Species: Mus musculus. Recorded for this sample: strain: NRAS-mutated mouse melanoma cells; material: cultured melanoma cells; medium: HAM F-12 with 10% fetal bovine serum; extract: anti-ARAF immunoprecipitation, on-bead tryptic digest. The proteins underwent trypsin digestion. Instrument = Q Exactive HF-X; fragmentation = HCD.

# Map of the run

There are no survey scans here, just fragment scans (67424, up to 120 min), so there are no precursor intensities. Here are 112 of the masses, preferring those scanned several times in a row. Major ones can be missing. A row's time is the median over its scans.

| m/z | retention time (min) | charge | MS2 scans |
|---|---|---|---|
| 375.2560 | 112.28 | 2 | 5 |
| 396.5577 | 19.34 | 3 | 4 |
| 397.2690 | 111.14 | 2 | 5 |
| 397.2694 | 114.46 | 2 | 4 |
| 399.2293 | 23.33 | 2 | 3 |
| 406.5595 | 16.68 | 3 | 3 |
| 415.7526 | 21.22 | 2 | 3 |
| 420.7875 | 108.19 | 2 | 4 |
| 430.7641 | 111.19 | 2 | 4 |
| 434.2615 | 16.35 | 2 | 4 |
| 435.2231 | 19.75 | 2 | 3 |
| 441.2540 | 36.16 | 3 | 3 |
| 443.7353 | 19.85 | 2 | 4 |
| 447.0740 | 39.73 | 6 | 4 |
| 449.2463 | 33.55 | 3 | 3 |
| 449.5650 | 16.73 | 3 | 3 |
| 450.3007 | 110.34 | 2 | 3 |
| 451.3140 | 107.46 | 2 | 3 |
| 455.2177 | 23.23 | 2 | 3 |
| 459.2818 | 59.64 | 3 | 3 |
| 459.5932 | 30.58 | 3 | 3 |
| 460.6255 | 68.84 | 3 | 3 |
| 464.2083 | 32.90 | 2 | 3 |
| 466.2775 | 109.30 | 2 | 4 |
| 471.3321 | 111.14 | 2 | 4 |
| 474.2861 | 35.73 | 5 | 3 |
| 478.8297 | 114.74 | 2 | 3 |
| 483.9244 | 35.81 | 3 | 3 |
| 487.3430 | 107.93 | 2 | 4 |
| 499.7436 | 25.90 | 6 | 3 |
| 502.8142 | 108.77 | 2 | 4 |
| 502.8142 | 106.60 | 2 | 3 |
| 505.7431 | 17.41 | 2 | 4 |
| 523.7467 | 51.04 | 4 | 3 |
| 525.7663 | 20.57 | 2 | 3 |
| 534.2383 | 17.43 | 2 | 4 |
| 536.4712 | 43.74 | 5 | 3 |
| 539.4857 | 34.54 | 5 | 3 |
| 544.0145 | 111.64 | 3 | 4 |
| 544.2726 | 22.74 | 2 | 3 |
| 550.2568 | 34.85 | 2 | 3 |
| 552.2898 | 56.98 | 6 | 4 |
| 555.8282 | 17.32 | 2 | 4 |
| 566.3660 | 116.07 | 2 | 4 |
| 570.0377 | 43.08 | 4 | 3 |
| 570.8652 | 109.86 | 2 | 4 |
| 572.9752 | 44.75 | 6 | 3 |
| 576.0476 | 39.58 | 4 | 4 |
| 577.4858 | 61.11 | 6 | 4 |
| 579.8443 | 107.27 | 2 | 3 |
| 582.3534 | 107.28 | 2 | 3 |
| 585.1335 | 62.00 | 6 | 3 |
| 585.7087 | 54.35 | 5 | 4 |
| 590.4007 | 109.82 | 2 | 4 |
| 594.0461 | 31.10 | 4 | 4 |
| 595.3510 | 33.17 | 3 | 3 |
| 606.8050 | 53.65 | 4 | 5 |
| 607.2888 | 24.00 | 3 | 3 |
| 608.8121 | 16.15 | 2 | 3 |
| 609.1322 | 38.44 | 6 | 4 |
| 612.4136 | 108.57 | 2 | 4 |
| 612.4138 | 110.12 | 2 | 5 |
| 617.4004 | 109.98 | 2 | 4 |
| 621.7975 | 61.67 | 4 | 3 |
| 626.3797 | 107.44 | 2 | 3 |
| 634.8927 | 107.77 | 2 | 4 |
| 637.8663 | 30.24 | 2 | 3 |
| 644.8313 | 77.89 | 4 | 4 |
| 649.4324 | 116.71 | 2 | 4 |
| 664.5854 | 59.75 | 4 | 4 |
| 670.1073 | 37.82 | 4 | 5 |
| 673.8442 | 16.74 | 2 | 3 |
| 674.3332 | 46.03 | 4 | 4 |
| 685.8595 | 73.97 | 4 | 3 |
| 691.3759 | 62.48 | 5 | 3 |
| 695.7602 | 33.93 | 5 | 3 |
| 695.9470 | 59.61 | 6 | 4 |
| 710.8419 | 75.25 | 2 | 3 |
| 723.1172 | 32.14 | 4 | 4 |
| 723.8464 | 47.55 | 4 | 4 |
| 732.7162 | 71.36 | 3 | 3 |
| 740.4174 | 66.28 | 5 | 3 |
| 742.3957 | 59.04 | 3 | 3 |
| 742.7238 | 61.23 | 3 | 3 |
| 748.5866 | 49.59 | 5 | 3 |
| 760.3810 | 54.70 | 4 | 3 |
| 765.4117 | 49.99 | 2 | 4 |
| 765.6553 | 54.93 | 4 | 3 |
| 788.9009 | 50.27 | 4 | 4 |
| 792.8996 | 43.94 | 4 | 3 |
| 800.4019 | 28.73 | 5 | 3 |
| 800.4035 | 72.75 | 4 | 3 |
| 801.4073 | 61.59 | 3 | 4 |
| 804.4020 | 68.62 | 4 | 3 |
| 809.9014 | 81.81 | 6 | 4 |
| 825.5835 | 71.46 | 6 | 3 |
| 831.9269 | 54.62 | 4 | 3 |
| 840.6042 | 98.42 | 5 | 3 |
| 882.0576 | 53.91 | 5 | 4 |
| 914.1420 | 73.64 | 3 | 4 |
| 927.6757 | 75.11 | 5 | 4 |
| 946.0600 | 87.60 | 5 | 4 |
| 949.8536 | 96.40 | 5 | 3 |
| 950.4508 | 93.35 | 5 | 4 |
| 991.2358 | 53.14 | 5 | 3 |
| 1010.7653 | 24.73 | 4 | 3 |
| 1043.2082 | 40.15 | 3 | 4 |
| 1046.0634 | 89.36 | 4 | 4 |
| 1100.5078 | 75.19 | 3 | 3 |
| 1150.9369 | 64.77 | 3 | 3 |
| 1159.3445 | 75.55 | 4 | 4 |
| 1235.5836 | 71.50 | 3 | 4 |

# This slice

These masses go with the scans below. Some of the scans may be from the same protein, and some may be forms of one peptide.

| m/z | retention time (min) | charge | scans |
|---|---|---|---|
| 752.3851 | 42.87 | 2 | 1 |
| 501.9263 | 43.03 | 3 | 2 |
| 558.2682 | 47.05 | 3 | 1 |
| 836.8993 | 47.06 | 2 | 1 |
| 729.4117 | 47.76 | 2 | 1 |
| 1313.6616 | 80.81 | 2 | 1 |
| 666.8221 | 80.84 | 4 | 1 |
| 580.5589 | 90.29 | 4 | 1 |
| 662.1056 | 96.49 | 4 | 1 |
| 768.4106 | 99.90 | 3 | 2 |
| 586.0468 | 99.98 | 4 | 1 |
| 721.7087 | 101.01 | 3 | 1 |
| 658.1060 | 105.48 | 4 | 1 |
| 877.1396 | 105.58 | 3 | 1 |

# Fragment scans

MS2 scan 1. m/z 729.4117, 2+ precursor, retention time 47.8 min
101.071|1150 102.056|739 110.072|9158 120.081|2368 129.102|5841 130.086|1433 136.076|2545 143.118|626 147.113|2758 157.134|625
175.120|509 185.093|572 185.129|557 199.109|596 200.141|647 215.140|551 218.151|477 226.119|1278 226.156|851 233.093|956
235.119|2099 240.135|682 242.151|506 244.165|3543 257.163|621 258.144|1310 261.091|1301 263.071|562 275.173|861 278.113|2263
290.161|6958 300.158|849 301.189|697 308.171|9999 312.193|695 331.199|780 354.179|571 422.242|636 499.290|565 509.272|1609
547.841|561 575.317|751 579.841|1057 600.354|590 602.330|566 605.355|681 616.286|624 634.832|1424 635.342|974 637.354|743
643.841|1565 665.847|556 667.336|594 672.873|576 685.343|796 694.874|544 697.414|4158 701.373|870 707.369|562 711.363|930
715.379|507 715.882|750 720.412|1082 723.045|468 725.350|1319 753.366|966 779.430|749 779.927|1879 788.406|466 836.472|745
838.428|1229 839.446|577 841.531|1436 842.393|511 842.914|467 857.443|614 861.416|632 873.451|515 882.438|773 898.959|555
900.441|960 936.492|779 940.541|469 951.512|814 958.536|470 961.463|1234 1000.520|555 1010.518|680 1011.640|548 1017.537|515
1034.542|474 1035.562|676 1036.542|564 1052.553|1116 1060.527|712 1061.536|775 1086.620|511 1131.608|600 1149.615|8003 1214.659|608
Peak annotations: 147.11 is y1+, 244.17 is y2+, 331.20 is y3+, 841.53 is y8+, 1011.64 is y10+, 579.84 is y11++, 637.35 is y12++, 672.87 is y13++, 185.13 is b2+, 300.16 is b3+, 1214.66 is b12+, 129.10 is y1-H2O+, 130.09 is y1-NH3+, 226.16 is y2-H2O+, 547.84 is y11-CH4SO++, 605.36 is y12-CH4SO++, 157.13 is a2+, 697.41 is p-CH4SO++, 720.41 is p-H2O++
First choice: LADM[+15.9949]GIAIRVASPK (highly likely)
Likely also present: GIHPTIISESFQK, charge 2, m/z 728.89; its peaks: 275.17 is y2+, 308.17 is b3+, 422.24 is y3+, 509.27 is y4+, 725.35 is y6+, 1149.62 is y10+

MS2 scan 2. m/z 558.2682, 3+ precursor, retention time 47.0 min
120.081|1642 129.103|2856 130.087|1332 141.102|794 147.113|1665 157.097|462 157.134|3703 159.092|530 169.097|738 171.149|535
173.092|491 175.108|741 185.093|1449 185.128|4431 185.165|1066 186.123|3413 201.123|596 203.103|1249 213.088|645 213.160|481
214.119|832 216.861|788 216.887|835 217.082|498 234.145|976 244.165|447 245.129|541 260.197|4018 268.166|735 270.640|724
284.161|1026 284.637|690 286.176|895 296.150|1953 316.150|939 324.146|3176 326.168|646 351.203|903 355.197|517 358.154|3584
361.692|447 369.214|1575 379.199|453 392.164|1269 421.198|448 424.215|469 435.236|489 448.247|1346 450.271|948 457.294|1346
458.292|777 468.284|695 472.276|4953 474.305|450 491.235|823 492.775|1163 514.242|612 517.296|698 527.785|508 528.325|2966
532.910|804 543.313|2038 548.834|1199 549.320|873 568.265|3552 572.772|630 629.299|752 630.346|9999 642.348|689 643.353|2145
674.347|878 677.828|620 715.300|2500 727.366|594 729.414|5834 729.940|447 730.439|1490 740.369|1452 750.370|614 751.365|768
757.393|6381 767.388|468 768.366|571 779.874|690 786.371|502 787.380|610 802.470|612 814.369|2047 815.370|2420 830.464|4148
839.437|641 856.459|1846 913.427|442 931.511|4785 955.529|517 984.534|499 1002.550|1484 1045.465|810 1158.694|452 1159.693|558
Peak annotations: 147.11 is y1+, 234.15 is y2+, 727.37 is y7+, 1045.47 is y10+, 572.77 is y11++, 779.87 is y15++, 214.12 is b2+, 129.10 is y1-H2O+, 130.09 is y1-NH3+, 913.43 is y9-H2O+, 514.24 is y10-H2O++, 186.12 is a2+
First choice: NVTDVVNTCHDAGISK (highly likely)
Likely also present: HWPFM[+15.9949]VVNDAGRPK, charge 3, m/z 557.28; its peaks: 244.17 is y2+, 324.15 is b2+, 421.20 is b3+, 528.33 is y5+, 568.27 is b4+, 643.35 is y6+, 715.30 is b5+, 757.39 is y7+, 814.37 is b6+, 856.46 is y8+, 955.53 is y9+

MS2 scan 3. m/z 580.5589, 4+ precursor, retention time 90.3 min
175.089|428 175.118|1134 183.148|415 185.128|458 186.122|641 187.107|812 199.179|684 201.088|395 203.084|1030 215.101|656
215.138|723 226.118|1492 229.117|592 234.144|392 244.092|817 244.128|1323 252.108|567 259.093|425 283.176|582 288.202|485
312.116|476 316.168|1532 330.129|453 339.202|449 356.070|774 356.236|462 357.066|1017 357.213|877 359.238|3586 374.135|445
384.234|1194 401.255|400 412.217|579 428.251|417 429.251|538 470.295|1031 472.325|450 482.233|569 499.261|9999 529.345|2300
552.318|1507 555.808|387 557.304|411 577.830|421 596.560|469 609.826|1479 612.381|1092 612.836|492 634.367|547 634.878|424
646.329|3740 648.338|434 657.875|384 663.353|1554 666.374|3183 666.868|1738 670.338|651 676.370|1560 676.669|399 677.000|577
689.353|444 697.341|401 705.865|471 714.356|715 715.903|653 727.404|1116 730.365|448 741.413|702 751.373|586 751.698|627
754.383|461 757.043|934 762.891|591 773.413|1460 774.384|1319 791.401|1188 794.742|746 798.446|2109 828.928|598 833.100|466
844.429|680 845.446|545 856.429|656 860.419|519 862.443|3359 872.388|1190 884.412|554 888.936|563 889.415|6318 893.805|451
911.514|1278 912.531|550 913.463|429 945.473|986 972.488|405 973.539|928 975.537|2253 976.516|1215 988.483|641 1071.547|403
Peak annotations: 175.12 is y1+, 288.20 is y2+, 359.24 is y3+, 472.33 is y4+, 529.35 is y5+, 791.40 is y7+, 862.44 is y8+, 975.54 is y9+, 552.32 is y10++, 609.83 is y11++, 666.37 is y12++, 715.90 is y13++, 773.41 is y14++, 384.23 is b3+, 499.26 is b4+, 646.33 is b5+, 774.38 is b6+, 889.42 is b7+, 988.48 is b8+, 612.38 is y6-CH4SO+, 727.40 is y7-CH4SO+, 798.45 is y8-CH4SO+, 844.43 is y8-H2O+, 577.83 is y11-CH4SO++, 634.37 is y12-CH4SO++, 741.41 is y14-CH4SO++, 828.93 is y15-NH3++, 482.23 is b4-NH3+, 872.39 is b7-NH3+, 972.49 is b17-NH3++, 356.24 is a3+, 185.13 is internal LA, 187.11 is internal DV-CO, 215.10 is internal DV, 229.12 is internal LD, 244.09 is internal QD, 244.13 is internal DK, 357.21 is internal LDK, 428.25 is internal DKLA, 470.30 is internal LDKL
First choice: RNLDFQDVLDKLADM[+15.9949]GIAIR (almost certain)

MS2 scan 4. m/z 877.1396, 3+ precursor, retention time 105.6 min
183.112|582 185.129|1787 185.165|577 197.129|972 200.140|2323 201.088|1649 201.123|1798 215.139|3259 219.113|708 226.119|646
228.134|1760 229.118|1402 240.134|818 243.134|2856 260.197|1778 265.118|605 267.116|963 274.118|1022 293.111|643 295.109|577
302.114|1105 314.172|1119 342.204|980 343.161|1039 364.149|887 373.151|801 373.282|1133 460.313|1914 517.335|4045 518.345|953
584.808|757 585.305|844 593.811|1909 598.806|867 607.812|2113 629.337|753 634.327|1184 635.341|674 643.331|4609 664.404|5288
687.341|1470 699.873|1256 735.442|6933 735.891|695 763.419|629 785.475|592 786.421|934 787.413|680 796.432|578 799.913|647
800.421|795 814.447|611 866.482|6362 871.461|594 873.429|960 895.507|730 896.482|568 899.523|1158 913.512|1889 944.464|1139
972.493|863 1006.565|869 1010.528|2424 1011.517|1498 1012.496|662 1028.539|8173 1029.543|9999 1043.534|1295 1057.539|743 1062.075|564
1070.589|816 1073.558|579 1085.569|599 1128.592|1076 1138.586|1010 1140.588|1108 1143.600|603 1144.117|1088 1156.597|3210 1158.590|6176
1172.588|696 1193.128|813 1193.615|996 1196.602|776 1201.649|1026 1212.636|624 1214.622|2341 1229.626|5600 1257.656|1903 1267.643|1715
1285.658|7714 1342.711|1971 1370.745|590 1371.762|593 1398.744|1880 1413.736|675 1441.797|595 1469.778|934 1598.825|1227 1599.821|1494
Peak annotations: 1441.80 is y14+, 785.48 is y15++, 899.52 is y17++, 1006.57 is y19++, 1070.59 is y20++, 1144.12 is y21++, 1201.65 is y22++, 228.13 is b2+, 343.16 is b3+, 1193.62 is b22++, 314.17 is y3-NH3+, 1062.08 is y20-NH3++, 1193.13 is y22-NH3++, 200.14 is a2+, 871.46 is p-NH3+++
First choice: NLDFQDVLDKLADMGIAIRVASPK (highly likely)

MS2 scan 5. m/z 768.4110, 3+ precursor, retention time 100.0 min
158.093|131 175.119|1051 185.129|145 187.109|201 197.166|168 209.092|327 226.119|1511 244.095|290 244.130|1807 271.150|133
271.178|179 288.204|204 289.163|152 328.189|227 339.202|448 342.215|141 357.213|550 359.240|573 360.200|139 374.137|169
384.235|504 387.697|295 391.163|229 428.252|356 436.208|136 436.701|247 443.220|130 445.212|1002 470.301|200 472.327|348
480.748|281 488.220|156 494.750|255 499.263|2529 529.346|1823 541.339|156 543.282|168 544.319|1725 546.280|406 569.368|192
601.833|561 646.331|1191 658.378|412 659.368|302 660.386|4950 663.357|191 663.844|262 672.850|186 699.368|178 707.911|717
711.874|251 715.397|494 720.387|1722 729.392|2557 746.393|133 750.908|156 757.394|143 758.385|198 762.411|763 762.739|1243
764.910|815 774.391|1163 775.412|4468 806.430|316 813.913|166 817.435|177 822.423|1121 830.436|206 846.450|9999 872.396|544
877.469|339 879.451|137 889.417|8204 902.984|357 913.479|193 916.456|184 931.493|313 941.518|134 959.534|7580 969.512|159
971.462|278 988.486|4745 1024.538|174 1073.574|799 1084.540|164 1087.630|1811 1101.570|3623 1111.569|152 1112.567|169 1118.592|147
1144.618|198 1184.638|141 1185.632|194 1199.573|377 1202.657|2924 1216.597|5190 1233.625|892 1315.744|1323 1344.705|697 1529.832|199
Relative to scan 3, the neutral mass is about 16.00 Da lighter. The peaks in common include scan 3's b6+, b7+, b8+, y1+, y2+, y3+, y4+ and y5+. Shifted by that mass, divided by the ion's charge: scan 3's y7+ to 775.41, y8+ to 846.45, y9+ to 959.53, y10++ to 544.32, y11++ to 601.83.
Peak annotations: 175.12 is y1+, 288.20 is y2+, 359.24 is y3+, 472.33 is y4+, 529.35 is y5+, 660.39 is y6+, 775.41 is y7+, 846.45 is y8+, 959.53 is y9+, 1087.63 is y10+, 544.32 is y10++, 1202.66 is y11+, 601.83 is y11++, 1315.74 is y12+, 658.38 is y12++, 707.91 is y13++, 1529.83 is y14+, 902.98 is y16++, 271.15 is b2+, 384.24 is b3+, 499.26 is b4+, 646.33 is b5+, 774.39 is b6+, 387.70 is b6++, 889.42 is b7+, 445.21 is b7++, 988.49 is b8+, 494.75 is b8++, 1101.57 is b9+, 1216.60 is b10+, 672.85 is b11++, 729.39 is b12++, 764.91 is b13++, 822.42 is b14++, 916.46 is b16++, 158.09 is y1-NH3+, 271.18 is y2-NH3+, 342.22 is y3-NH3+, 758.39 is y7-NH3+, 941.52 is y9-H2O+, 1184.64 is y11-H2O+, 1185.63 is y11-NH3+, 872.40 is b7-NH3+, 436.21 is b7-H2O++, 436.70 is b7-NH3++, 971.46 is b8-NH3+, 1084.54 is b9-NH3+, 1199.57 is b10-NH3+, 663.84 is b11-H2O++, 720.39 is b12-H2O++, 813.91 is b14-NH3++, 746.39 is a6+, 1073.57 is a9+, 762.41 is p-H2O+++, 762.74 is p-NH3+++, 185.13 is internal LA, 244.10 is internal QD, 244.13 is internal DK, 328.19 is internal DVL, 357.21 is internal LDK, 391.16 is internal DFQ, 428.25 is internal DKLA, 470.30 is internal LDKL
First choice: RNLDFQDVLDKLADMGIAIR (almost certain)

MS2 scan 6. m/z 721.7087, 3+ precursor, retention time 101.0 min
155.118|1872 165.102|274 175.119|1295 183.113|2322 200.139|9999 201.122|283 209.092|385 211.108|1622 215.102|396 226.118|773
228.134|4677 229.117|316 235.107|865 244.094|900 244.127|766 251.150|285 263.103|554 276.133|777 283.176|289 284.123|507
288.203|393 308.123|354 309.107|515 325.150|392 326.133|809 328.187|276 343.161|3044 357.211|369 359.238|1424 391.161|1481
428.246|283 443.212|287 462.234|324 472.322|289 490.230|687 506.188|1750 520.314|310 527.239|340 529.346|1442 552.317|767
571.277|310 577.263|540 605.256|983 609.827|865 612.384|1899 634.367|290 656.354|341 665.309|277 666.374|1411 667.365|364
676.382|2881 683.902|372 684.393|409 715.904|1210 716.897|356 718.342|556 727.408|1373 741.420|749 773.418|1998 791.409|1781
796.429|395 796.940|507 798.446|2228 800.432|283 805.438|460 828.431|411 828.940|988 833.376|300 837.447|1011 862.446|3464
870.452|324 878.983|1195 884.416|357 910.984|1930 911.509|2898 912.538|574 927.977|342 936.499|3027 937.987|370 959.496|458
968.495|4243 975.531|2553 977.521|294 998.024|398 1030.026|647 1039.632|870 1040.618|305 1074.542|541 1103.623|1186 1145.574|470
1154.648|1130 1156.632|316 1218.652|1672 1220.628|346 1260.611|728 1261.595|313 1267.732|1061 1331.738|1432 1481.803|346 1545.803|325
Compared with scan 3, the neutral mass is about 156.10 Da lighter. Recurring here: scan 3's y7+, y8+, y9+, y10++, y11++, y12++, y13++ and y14++. Shifted by that mass: scan 3's b3+ to 228.13 (b2+ here), b4+ to 343.16 (b3+ here), b5+ to 490.23 (b4+ here).
Peak annotations: 175.12 is y1+, 288.20 is y2+, 359.24 is y3+, 472.32 is y4+, 529.35 is y5+, 676.38 is y6+, 791.41 is y7+, 862.45 is y8+, 975.53 is y9+, 1103.62 is y10+, 552.32 is y10++, 1218.65 is y11+, 609.83 is y11++, 1331.74 is y12+, 666.37 is y12++, 715.90 is y13++, 773.42 is y14++, 837.45 is y15++, 910.98 is y16++, 968.50 is y17++, 228.13 is b2+, 343.16 is b3+, 490.23 is b4+, 612.38 is y6-CH4SO+, 727.41 is y7-CH4SO+, 798.45 is y8-CH4SO+, 1039.63 is y10-CH4SO+, 520.31 is y10-CH4SO++, 1154.65 is y11-CH4SO+, 1267.73 is y12-CH4SO+, 683.90 is y13-CH4SO++, 741.42 is y14-CH4SO++, 828.94 is y15-NH3++, 878.98 is y16-CH4SO++, 936.50 is y17-CH4SO++, 959.50 is y17-H2O++, 211.11 is b2-NH3+, 325.15 is b3-H2O+, 326.13 is b3-NH3+, 200.14 is a2+, 462.23 is a4+, 201.12 is internal LD-CO, 215.10 is internal DV, 229.12 is internal LD, 235.11 is internal DF-CO, 244.09 is internal QD, 244.13 is internal DK, 263.10 is internal DF, 276.13 is internal FQ, 328.19 is internal DVL, 357.21 is internal LDK, 391.16 is internal DFQ, 443.21 is internal DVLD, 506.19 is internal DFQD
First choice: NLDFQDVLDKLADM[+15.9949]GIAIR (almost certain)

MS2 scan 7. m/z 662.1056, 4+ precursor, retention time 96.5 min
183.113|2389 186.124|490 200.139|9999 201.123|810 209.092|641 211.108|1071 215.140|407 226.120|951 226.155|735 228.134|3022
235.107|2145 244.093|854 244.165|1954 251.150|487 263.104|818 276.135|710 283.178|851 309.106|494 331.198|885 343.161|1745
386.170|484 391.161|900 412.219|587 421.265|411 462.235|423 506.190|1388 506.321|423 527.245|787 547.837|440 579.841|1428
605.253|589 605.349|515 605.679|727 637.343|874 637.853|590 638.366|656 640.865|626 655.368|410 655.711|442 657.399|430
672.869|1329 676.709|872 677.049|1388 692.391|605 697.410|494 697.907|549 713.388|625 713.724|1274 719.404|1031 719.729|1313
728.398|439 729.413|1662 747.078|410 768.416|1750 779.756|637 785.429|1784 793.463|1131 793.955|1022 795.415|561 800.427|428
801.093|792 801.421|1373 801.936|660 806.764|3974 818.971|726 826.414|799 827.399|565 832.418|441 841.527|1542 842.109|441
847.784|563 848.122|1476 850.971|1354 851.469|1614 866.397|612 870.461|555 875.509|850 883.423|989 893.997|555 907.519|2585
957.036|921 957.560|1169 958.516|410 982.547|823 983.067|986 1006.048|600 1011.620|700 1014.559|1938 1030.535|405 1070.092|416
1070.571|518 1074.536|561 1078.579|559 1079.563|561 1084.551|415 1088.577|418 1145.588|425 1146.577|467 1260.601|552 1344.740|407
Relative to scan 4, the neutral mass is about 16.00 Da heavier. Shared peaks include that scan's b2+ and b3+. Shifted by that mass, divided by the ion's charge: that scan's y15++ to 793.46, y17++ to 907.52, y19++ to 1014.56, y20++ to 1078.58.
Peak annotations: 244.17 is y2+, 331.20 is y3+, 251.15 is y5++, 657.40 is y6+, 841.53 is y8+, 421.27 is y8++, 1011.62 is y10+, 506.32 is y10++, 579.84 is y11++, 637.34 is y12++, 1344.74 is y13+, 672.87 is y13++, 729.41 is y14++, 793.46 is y15++, 850.97 is y16++, 907.52 is y17++, 605.35 is y17+++, 957.04 is y18++, 638.37 is y18+++, 1014.56 is y19++, 676.71 is y19+++, 1078.58 is y20++, 719.40 is y20+++, 768.42 is y21+++, 806.76 is y22+++, 228.13 is b2+, 343.16 is b3+, 801.42 is b22+++, 226.16 is y2-H2O+, 547.84 is y11-CH4SO++, 640.87 is y13-CH4SO++, 697.41 is y14-CH4SO++, 818.97 is y16-CH4SO++, 875.51 is y17-CH4SO++, 1006.05 is y19-NH3++, 1070.09 is y20-NH3++, 211.11 is b2-NH3+, 200.14 is a2+, 235.11 is internal DF-CO, 244.09 is internal QD, 263.10 is internal DF, 276.14 is internal FQ, 391.16 is internal DFQ, 506.19 is internal DFQD, 605.68 is y17+++ 13C, 677.05 is y19+++ 13C, 697.91 is y14-CH4SO++ 13C, 851.47 is y16++ 13C
First choice: NLDFQDVLDKLADM[+15.9949]GIAIRVASPK (almost certain)

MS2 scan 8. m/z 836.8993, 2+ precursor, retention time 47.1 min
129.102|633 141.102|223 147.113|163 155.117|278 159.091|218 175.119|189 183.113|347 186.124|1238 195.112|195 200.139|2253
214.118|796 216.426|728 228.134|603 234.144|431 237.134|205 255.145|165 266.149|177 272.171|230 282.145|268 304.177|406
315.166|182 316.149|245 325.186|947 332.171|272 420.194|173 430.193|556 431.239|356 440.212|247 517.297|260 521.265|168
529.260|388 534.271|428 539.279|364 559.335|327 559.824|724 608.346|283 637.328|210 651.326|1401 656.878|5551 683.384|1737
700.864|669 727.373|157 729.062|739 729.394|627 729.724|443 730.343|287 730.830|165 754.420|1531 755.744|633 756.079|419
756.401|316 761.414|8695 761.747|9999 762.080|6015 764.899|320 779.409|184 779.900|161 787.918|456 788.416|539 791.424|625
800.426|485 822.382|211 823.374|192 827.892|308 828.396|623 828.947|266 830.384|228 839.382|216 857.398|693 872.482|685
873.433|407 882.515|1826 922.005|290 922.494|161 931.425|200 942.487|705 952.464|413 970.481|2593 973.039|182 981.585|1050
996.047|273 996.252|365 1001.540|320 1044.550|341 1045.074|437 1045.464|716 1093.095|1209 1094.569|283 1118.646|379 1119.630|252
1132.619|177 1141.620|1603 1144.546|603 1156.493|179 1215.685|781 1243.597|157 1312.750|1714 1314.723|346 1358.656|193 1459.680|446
The same neutral mass as scan 2, at another charge and at about the same time. The peaks in common include scan 2's b2+, y1+, y2+, y7+ and y10+.
Peak annotations: 147.11 is y1+, 234.14 is y2+, 727.37 is y7+, 830.38 is y8+, 931.43 is y9+, 1045.46 is y10+, 1144.55 is y11+, 1243.60 is y12+, 1459.68 is y14+, 730.34 is y14++, 214.12 is b2+, 315.17 is b3+, 430.19 is b4+, 529.26 is b5+, 129.10 is y1-H2O+, 186.12 is a2+, 827.89 is p-H2O++, 828.40 is p-NH3++
First choice: NVTDVVNTCHDAGISK (highly likely)
Likely also present: NLPPSGTVSSSGIPPHVKAPVSQPR, charge 3, m/z 837.12; its peaks: 175.12 is y1+, 228.13 is b2+, 272.17 is y2+, 325.19 is b3+, 683.38 is y6+, 754.42 is y7+, 882.52 is y8+, 981.59 is y9+, 1118.65 is y10+, 1312.75 is y12+

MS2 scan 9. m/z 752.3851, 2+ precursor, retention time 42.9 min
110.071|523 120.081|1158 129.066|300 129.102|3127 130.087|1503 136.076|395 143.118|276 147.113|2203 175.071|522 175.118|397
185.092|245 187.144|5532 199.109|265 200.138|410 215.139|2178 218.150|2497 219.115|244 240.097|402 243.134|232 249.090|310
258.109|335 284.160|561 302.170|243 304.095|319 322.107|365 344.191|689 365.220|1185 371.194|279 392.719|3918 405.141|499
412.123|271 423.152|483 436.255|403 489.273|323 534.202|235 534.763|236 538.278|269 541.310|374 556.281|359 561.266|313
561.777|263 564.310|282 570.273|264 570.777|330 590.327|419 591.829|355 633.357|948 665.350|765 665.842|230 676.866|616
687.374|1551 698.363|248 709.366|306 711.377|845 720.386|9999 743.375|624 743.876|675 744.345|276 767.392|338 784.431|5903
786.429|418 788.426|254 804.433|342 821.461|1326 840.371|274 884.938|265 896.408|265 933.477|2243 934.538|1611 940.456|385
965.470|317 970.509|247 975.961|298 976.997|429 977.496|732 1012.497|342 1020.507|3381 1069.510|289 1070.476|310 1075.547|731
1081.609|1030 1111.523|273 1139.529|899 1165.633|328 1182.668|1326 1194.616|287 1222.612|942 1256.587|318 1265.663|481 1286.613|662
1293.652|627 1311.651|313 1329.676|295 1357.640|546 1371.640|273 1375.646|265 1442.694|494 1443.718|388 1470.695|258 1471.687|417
Peak annotations: 147.11 is y1+, 218.15 is y2+, 365.22 is y3+, 436.26 is y4+, 564.31 is y5+, 821.46 is y7+, 934.54 is y8+, 1081.61 is y9+, 541.31 is y9++, 1182.67 is y10+, 591.83 is y10++, 1329.68 is y11+, 665.35 is y11++, 175.07 is b2+, 322.11 is b3+, 423.15 is b4+, 940.46 is b8+, 534.76 is b9++, 1139.53 is b10+, 570.27 is b10++, 1286.61 is b11+, 1357.64 is b12+, 129.10 is y1-H2O+, 130.09 is y1-NH3+, 200.14 is y2-H2O+, 804.43 is y7-NH3+, 1165.63 is y10-NH3+, 258.11 is b3-CH4SO+, 304.10 is b3-H2O+, 405.14 is b4-H2O+, 1075.55 is b10-CH4SO+, 561.27 is b10-H2O++, 1222.61 is b11-CH4SO+, 1293.65 is b12-CH4SO+, 720.39 is p-CH4SO++, 743.38 is p-H2O++, 743.88 is p-NH3++, 120.08 is immonium F, 570.78 is b10++ 13C
First choice: SSM[+15.9949]TFLTRQAFAK (almost certain)

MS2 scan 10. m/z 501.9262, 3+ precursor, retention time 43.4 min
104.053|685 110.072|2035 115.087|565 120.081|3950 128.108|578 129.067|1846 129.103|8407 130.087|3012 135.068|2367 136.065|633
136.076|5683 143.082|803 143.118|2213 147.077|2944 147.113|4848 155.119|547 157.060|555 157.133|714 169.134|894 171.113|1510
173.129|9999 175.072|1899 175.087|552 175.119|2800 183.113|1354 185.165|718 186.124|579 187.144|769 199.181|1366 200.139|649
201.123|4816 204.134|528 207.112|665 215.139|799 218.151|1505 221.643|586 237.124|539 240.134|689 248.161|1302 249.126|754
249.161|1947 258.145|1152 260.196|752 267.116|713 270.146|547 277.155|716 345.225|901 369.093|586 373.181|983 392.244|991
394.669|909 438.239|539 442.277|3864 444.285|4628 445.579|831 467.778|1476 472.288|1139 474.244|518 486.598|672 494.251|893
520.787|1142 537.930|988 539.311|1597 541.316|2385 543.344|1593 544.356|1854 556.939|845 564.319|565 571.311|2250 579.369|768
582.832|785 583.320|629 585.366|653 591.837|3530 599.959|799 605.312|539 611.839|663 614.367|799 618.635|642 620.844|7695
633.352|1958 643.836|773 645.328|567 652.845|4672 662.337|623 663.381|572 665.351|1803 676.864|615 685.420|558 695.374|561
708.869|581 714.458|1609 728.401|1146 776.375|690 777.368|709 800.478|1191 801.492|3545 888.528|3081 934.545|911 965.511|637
The same neutral mass as scan 9, at another charge. Shared peaks include that scan's b2+, y1+, y2+, y5+, y8+, y9++, y10++ and y11++.
Peak annotations: 147.11 is y1+, 218.15 is y2+, 183.11 is y3++, 564.32 is y5+, 934.55 is y8+, 467.78 is y8++, 541.32 is y9++, 591.84 is y10++, 665.35 is y11++, 708.87 is y12++, 175.07 is b2+, 129.10 is y1-H2O+, 130.09 is y1-NH3+, 200.14 is y2-H2O+, 201.12 is y2-NH3+, 582.83 is y10-H2O++, 583.32 is y10-NH3++, 633.35 is y11-CH4SO++, 157.06 is b2-H2O+, 147.08 is a2+, 104.05 is immonium M, 120.08 is immonium F
First choice: SSM[+15.9949]TFLTRQAFAK (almost certain)

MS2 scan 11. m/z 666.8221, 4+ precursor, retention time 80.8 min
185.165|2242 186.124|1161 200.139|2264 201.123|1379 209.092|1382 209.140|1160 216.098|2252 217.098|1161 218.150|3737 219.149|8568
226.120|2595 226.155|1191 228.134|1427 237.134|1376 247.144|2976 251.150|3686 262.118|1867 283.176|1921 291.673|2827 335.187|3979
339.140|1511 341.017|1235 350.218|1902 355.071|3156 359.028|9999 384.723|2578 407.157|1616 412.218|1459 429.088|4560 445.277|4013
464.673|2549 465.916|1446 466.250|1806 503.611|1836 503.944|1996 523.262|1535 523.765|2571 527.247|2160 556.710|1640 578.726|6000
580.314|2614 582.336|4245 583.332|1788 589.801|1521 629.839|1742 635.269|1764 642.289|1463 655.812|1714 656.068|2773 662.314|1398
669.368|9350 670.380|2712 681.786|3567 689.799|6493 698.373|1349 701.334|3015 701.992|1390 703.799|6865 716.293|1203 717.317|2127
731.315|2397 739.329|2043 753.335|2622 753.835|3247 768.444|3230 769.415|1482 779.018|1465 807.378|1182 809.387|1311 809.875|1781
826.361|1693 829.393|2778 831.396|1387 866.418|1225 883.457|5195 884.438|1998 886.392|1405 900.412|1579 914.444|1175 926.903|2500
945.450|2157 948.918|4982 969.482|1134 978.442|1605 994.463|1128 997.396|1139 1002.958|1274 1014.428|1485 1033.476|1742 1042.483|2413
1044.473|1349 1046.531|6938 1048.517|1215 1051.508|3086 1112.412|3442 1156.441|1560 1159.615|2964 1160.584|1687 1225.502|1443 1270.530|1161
Peak annotations: 218.15 is y2+, 445.28 is y4+, 582.34 is y5+, 291.67 is y5++, 669.37 is y6+, 335.19 is y6++, 768.44 is y7+, 384.72 is y7++, 883.46 is y8+, 1046.53 is y9+, 523.77 is y9++, 1159.62 is y10+, 580.31 is y10++, 629.84 is y11++, 698.37 is y12++, 465.92 is y12+++, 503.61 is y13+++, 831.40 is y14++, 945.45 is y16++, 1002.96 is y17++, 1051.51 is y18++, 701.33 is y18+++, 247.14 is b2+, 1156.44 is b10+, 703.80 is b12++, 753.34 is b13++, 809.88 is b14++, 948.92 is b16++, 200.14 is y2-H2O+, 201.12 is y2-NH3+, 994.46 is y17-NH3++, 1042.48 is y18-H2O++, 1033.48 is b18-NH3++, 219.15 is a2+, 662.31 is p-H2O++++, 209.14 is internal HV-CO, 216.10 is internal NT, 228.13 is internal NI, 237.13 is internal HV, 251.15 is internal LH, 262.12 is internal FN, 339.14 is internal SHN, 350.22 is internal LHV, 466.25 is y12+++ 13C, 503.94 is y13+++ 13C, 753.84 is b13++ 13C
First choice: VFNTTPDDLDLHVIYDVSHNIAK, carrying a calcium ion in place of two protons (+37.947 Da) at an undetermined site (highly likely)

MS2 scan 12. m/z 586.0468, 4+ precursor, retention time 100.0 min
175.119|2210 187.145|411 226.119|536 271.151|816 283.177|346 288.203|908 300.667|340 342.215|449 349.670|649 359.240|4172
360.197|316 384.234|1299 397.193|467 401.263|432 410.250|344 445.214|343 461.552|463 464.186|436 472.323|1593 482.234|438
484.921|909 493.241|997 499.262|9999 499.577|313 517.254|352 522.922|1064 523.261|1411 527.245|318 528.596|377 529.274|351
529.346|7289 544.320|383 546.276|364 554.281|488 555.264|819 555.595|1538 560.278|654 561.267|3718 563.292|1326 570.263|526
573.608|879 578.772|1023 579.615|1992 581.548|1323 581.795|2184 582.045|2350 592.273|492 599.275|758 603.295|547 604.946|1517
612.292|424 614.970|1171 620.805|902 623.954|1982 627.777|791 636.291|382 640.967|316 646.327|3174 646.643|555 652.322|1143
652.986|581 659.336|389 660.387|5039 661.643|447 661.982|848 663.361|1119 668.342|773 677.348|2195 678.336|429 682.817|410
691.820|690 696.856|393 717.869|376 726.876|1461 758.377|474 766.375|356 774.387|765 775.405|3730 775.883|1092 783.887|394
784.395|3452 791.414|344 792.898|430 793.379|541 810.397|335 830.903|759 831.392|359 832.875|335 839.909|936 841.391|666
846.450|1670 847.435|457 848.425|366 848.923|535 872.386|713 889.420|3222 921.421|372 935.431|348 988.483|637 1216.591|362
Against scan 5, this peptide measures about 37.95 Da heavier. Recurring here: scan 5's y2+, y3+, y4+, y5+, y6+, y7+, y8+ and y10++. Shifted by that mass, divided by the ion's charge: that scan's b11++ to 691.82, b13++ to 783.89, b14++ to 841.39, b16++ to 935.43, y11++ to 620.81.
Peak annotations: 175.12 is y1+, 288.20 is y2+, 359.24 is y3+, 472.32 is y4+, 529.35 is y5+, 660.39 is y6+, 775.41 is y7+, 846.45 is y8+, 544.32 is y10++, 620.81 is y11++, 677.35 is y12++, 726.88 is y13++, 484.92 is y13+++, 784.40 is y14++, 523.26 is y14+++, 848.43 is y15++, 614.97 is y16+++, 271.15 is b2+, 384.23 is b3+, 499.26 is b4+, 646.33 is b5+, 774.39 is b6+, 889.42 is b7+, 445.21 is b7++, 988.48 is b8+, 627.78 is b10++, 691.82 is b11++, 461.55 is b11+++, 783.89 is b13++, 522.92 is b13+++, 841.39 is b14++, 561.27 is b14+++, 604.95 is b15+++, 935.43 is b16++, 623.95 is b16+++, 661.64 is b17+++, 342.22 is y3-NH3+, 758.38 is y7-NH3+, 612.29 is y11-NH3++, 668.34 is y12-H2O++, 717.87 is y13-H2O++, 775.88 is y14-NH3++, 839.91 is y15-NH3++, 482.23 is b4-NH3+, 872.39 is b7-NH3+, 682.82 is b11-H2O++, 832.88 is b14-NH3++, 581.55 is p-H2O++++, 581.80 is p-NH3++++, 582.05 is p-NH3++++ 13C, 661.98 is b17+++ 13C, 848.92 is y15++ 13C
First choice: RNLDFQDVLDKLADMGIAIR + a calcium ion in place of two protons (+37.947 Da) (site open) (highly likely)

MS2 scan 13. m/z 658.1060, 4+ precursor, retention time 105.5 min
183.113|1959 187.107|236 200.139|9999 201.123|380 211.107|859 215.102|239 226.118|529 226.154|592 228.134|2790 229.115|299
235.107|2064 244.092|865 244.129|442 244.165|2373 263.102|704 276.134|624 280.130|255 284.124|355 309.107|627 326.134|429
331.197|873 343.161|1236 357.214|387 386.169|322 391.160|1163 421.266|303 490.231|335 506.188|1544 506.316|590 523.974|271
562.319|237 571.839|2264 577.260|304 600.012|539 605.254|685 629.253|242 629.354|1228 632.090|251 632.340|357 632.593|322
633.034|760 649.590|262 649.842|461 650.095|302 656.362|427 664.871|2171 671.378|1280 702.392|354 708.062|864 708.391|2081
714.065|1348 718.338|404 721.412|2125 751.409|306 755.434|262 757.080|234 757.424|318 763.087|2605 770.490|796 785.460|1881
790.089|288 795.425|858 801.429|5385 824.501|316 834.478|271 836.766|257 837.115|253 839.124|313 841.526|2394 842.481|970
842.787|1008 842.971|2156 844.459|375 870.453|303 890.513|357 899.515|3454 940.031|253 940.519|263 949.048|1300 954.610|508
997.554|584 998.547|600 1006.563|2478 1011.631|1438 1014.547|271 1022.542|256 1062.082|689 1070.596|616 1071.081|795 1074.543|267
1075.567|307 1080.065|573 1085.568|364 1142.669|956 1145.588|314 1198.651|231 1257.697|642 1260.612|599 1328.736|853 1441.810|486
The same neutral mass as scan 4, at another charge and at about the same time. Shared peaks include that scan's b2+, b3+, y14+, y15++, y17++, y19++ and y20++.
Peak annotations: 244.17 is y2+, 331.20 is y3+, 770.49 is y7+, 841.53 is y8+, 421.27 is y8++, 954.61 is y9+, 1011.63 is y10+, 506.32 is y10++, 1142.67 is y11+, 571.84 is y11++, 1257.70 is y12+, 629.35 is y12++, 1328.74 is y13+, 664.87 is y13++, 1441.81 is y14+, 721.41 is y14++, 785.46 is y15++, 523.97 is y15+++, 842.97 is y16++, 562.32 is y16+++, 899.52 is y17++, 600.01 is y17+++, 949.05 is y18++, 633.03 is y18+++, 1006.56 is y19++, 671.38 is y19+++, 1070.60 is y20++, 714.07 is y20+++, 763.09 is y21+++, 801.43 is y22+++, 839.12 is y23+++, 228.13 is b2+, 343.16 is b3+, 490.23 is b4+, 226.15 is y2-H2O+, 824.50 is y8-NH3+, 656.36 is y13-NH3++, 890.51 is y17-H2O++, 997.55 is y19-H2O++, 1062.08 is y20-NH3++, 211.11 is b2-NH3+, 326.13 is b3-NH3+, 200.14 is a2+, 187.11 is internal DV-CO, 215.10 is internal DV, 235.11 is internal DF-CO, 244.09 is internal QD, 244.13 is internal DK, 263.10 is internal DF, 276.13 is internal FQ, 357.21 is internal LDK, 391.16 is internal DFQ, 506.19 is internal DFQD
First choice: NLDFQDVLDKLADMGIAIRVASPK (almost certain)

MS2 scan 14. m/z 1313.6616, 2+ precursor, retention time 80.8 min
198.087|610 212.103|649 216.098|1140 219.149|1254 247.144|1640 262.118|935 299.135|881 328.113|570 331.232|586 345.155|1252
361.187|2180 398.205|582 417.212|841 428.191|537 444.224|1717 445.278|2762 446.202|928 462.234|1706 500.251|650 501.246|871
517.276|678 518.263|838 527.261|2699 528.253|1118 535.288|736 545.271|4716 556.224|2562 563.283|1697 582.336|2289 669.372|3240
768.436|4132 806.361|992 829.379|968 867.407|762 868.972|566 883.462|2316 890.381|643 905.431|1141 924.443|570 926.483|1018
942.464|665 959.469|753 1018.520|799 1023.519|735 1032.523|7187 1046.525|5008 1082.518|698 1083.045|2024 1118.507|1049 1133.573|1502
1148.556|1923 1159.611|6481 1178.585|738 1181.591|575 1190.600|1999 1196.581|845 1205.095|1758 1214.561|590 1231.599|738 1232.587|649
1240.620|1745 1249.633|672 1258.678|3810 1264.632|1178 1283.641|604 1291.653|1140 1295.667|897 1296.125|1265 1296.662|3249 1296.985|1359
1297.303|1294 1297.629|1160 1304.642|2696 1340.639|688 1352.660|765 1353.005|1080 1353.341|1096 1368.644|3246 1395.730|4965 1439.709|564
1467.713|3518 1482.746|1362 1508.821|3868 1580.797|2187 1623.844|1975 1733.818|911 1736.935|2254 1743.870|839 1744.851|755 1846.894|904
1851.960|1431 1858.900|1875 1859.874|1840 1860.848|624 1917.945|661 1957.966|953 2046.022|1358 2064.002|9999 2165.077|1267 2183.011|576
Against scan 11, the neutral mass is about 37.95 Da lighter. Recurring here: that scan's b2+, y4+, y5+, y6+, y7+, y8+, y9+ and y10+. Moved by the same mass, divided by the ion's charge: that scan's b10+ to 1118.51, y16++ to 926.48, y18++ to 1032.52.
Peak annotations: 331.23 is y3+, 445.28 is y4+, 582.34 is y5+, 669.37 is y6+, 768.44 is y7+, 883.46 is y8+, 1046.53 is y9+, 1159.61 is y10+, 1258.68 is y11+, 1395.73 is y12+, 1508.82 is y13+, 1623.84 is y14+, 1736.94 is y15+, 868.97 is y15++, 1851.96 is y16+, 926.48 is y16++, 1032.52 is y18++, 2165.08 is y19+, 1083.05 is y19++, 1133.57 is y20++, 1190.60 is y21++, 247.14 is b2+, 361.19 is b3+, 462.23 is b4+, 563.28 is b5+, 890.38 is b8+, 1118.51 is b10+, 1231.60 is b11+, 1368.64 is b12+, 1467.71 is b13+, 1580.80 is b14+, 1743.87 is b15+, 1858.90 is b16+, 1957.97 is b17+, 1148.56 is b20++, 1205.10 is b21++, 1240.62 is b22++, 2046.02 is y18-H2O+, 1023.52 is y18-H2O++, 1181.59 is y21-H2O++, 444.22 is b4-H2O+, 545.27 is b5-H2O+, 1214.56 is b11-NH3+, 1082.52 is b19-H2O++, 1196.58 is b21-NH3++, 219.15 is a2+, 535.29 is a5+, 1439.71 is a13+, 1304.64 is p-H2O++, 198.09 is internal NT-H2O, 216.10 is internal NT, 262.12 is internal FN, 328.11 is internal PDD, 556.22 is internal PDDLD
First choice: VFNTTPDDLDLHVIYDVSHNIAK (almost certain)

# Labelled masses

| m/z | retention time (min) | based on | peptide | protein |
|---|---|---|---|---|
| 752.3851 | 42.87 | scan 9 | SSM[+15.9949]TFLTRQAFAK | Rtcb |
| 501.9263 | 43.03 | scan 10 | SSM[+15.9949]TFLTRQAFAK | Rtcb |
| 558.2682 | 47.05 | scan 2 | NVTDVVNTCHDAGISK | Rtcb |
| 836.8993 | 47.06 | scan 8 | NVTDVVNTCHDAGISK | Rtcb |
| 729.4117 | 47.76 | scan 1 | LADM[+15.9949]GIAIRVASPK | Rtcb |
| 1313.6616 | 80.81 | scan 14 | VFNTTPDDLDLHVIYDVSHNIAK | Rtcb |
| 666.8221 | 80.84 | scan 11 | VFNTTPDDLDLHVIYDVSHNIAK + a calcium ion in place of two protons (+37.947 Da) (site open) | Rtcb |
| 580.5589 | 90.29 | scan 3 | RNLDFQDVLDKLADM[+15.9949]GIAIR | Rtcb |
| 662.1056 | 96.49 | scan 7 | NLDFQDVLDKLADM[+15.9949]GIAIRVASPK | Rtcb |
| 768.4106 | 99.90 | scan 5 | RNLDFQDVLDKLADMGIAIR | Rtcb |
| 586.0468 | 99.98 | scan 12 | RNLDFQDVLDKLADMGIAIR + a calcium ion in place of two protons (+37.947 Da) (site open) | Rtcb |
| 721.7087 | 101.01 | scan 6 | NLDFQDVLDKLADM[+15.9949]GIAIR | Rtcb |
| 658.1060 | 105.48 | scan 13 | NLDFQDVLDKLADMGIAIRVASPK | Rtcb |
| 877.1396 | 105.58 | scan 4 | NLDFQDVLDKLADMGIAIRVASPK | Rtcb |

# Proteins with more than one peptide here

- Scans 1, 2, 3, 4, 5, 6, 7, 8, 9, 10, 11, 12, 13 and 14: 7 peptides of RNA-splicing ligase RtcB homolog (Rtcb, Q99LF4). These scans cover residues 322-357, 441-465 and 477-492 of its 505 residues.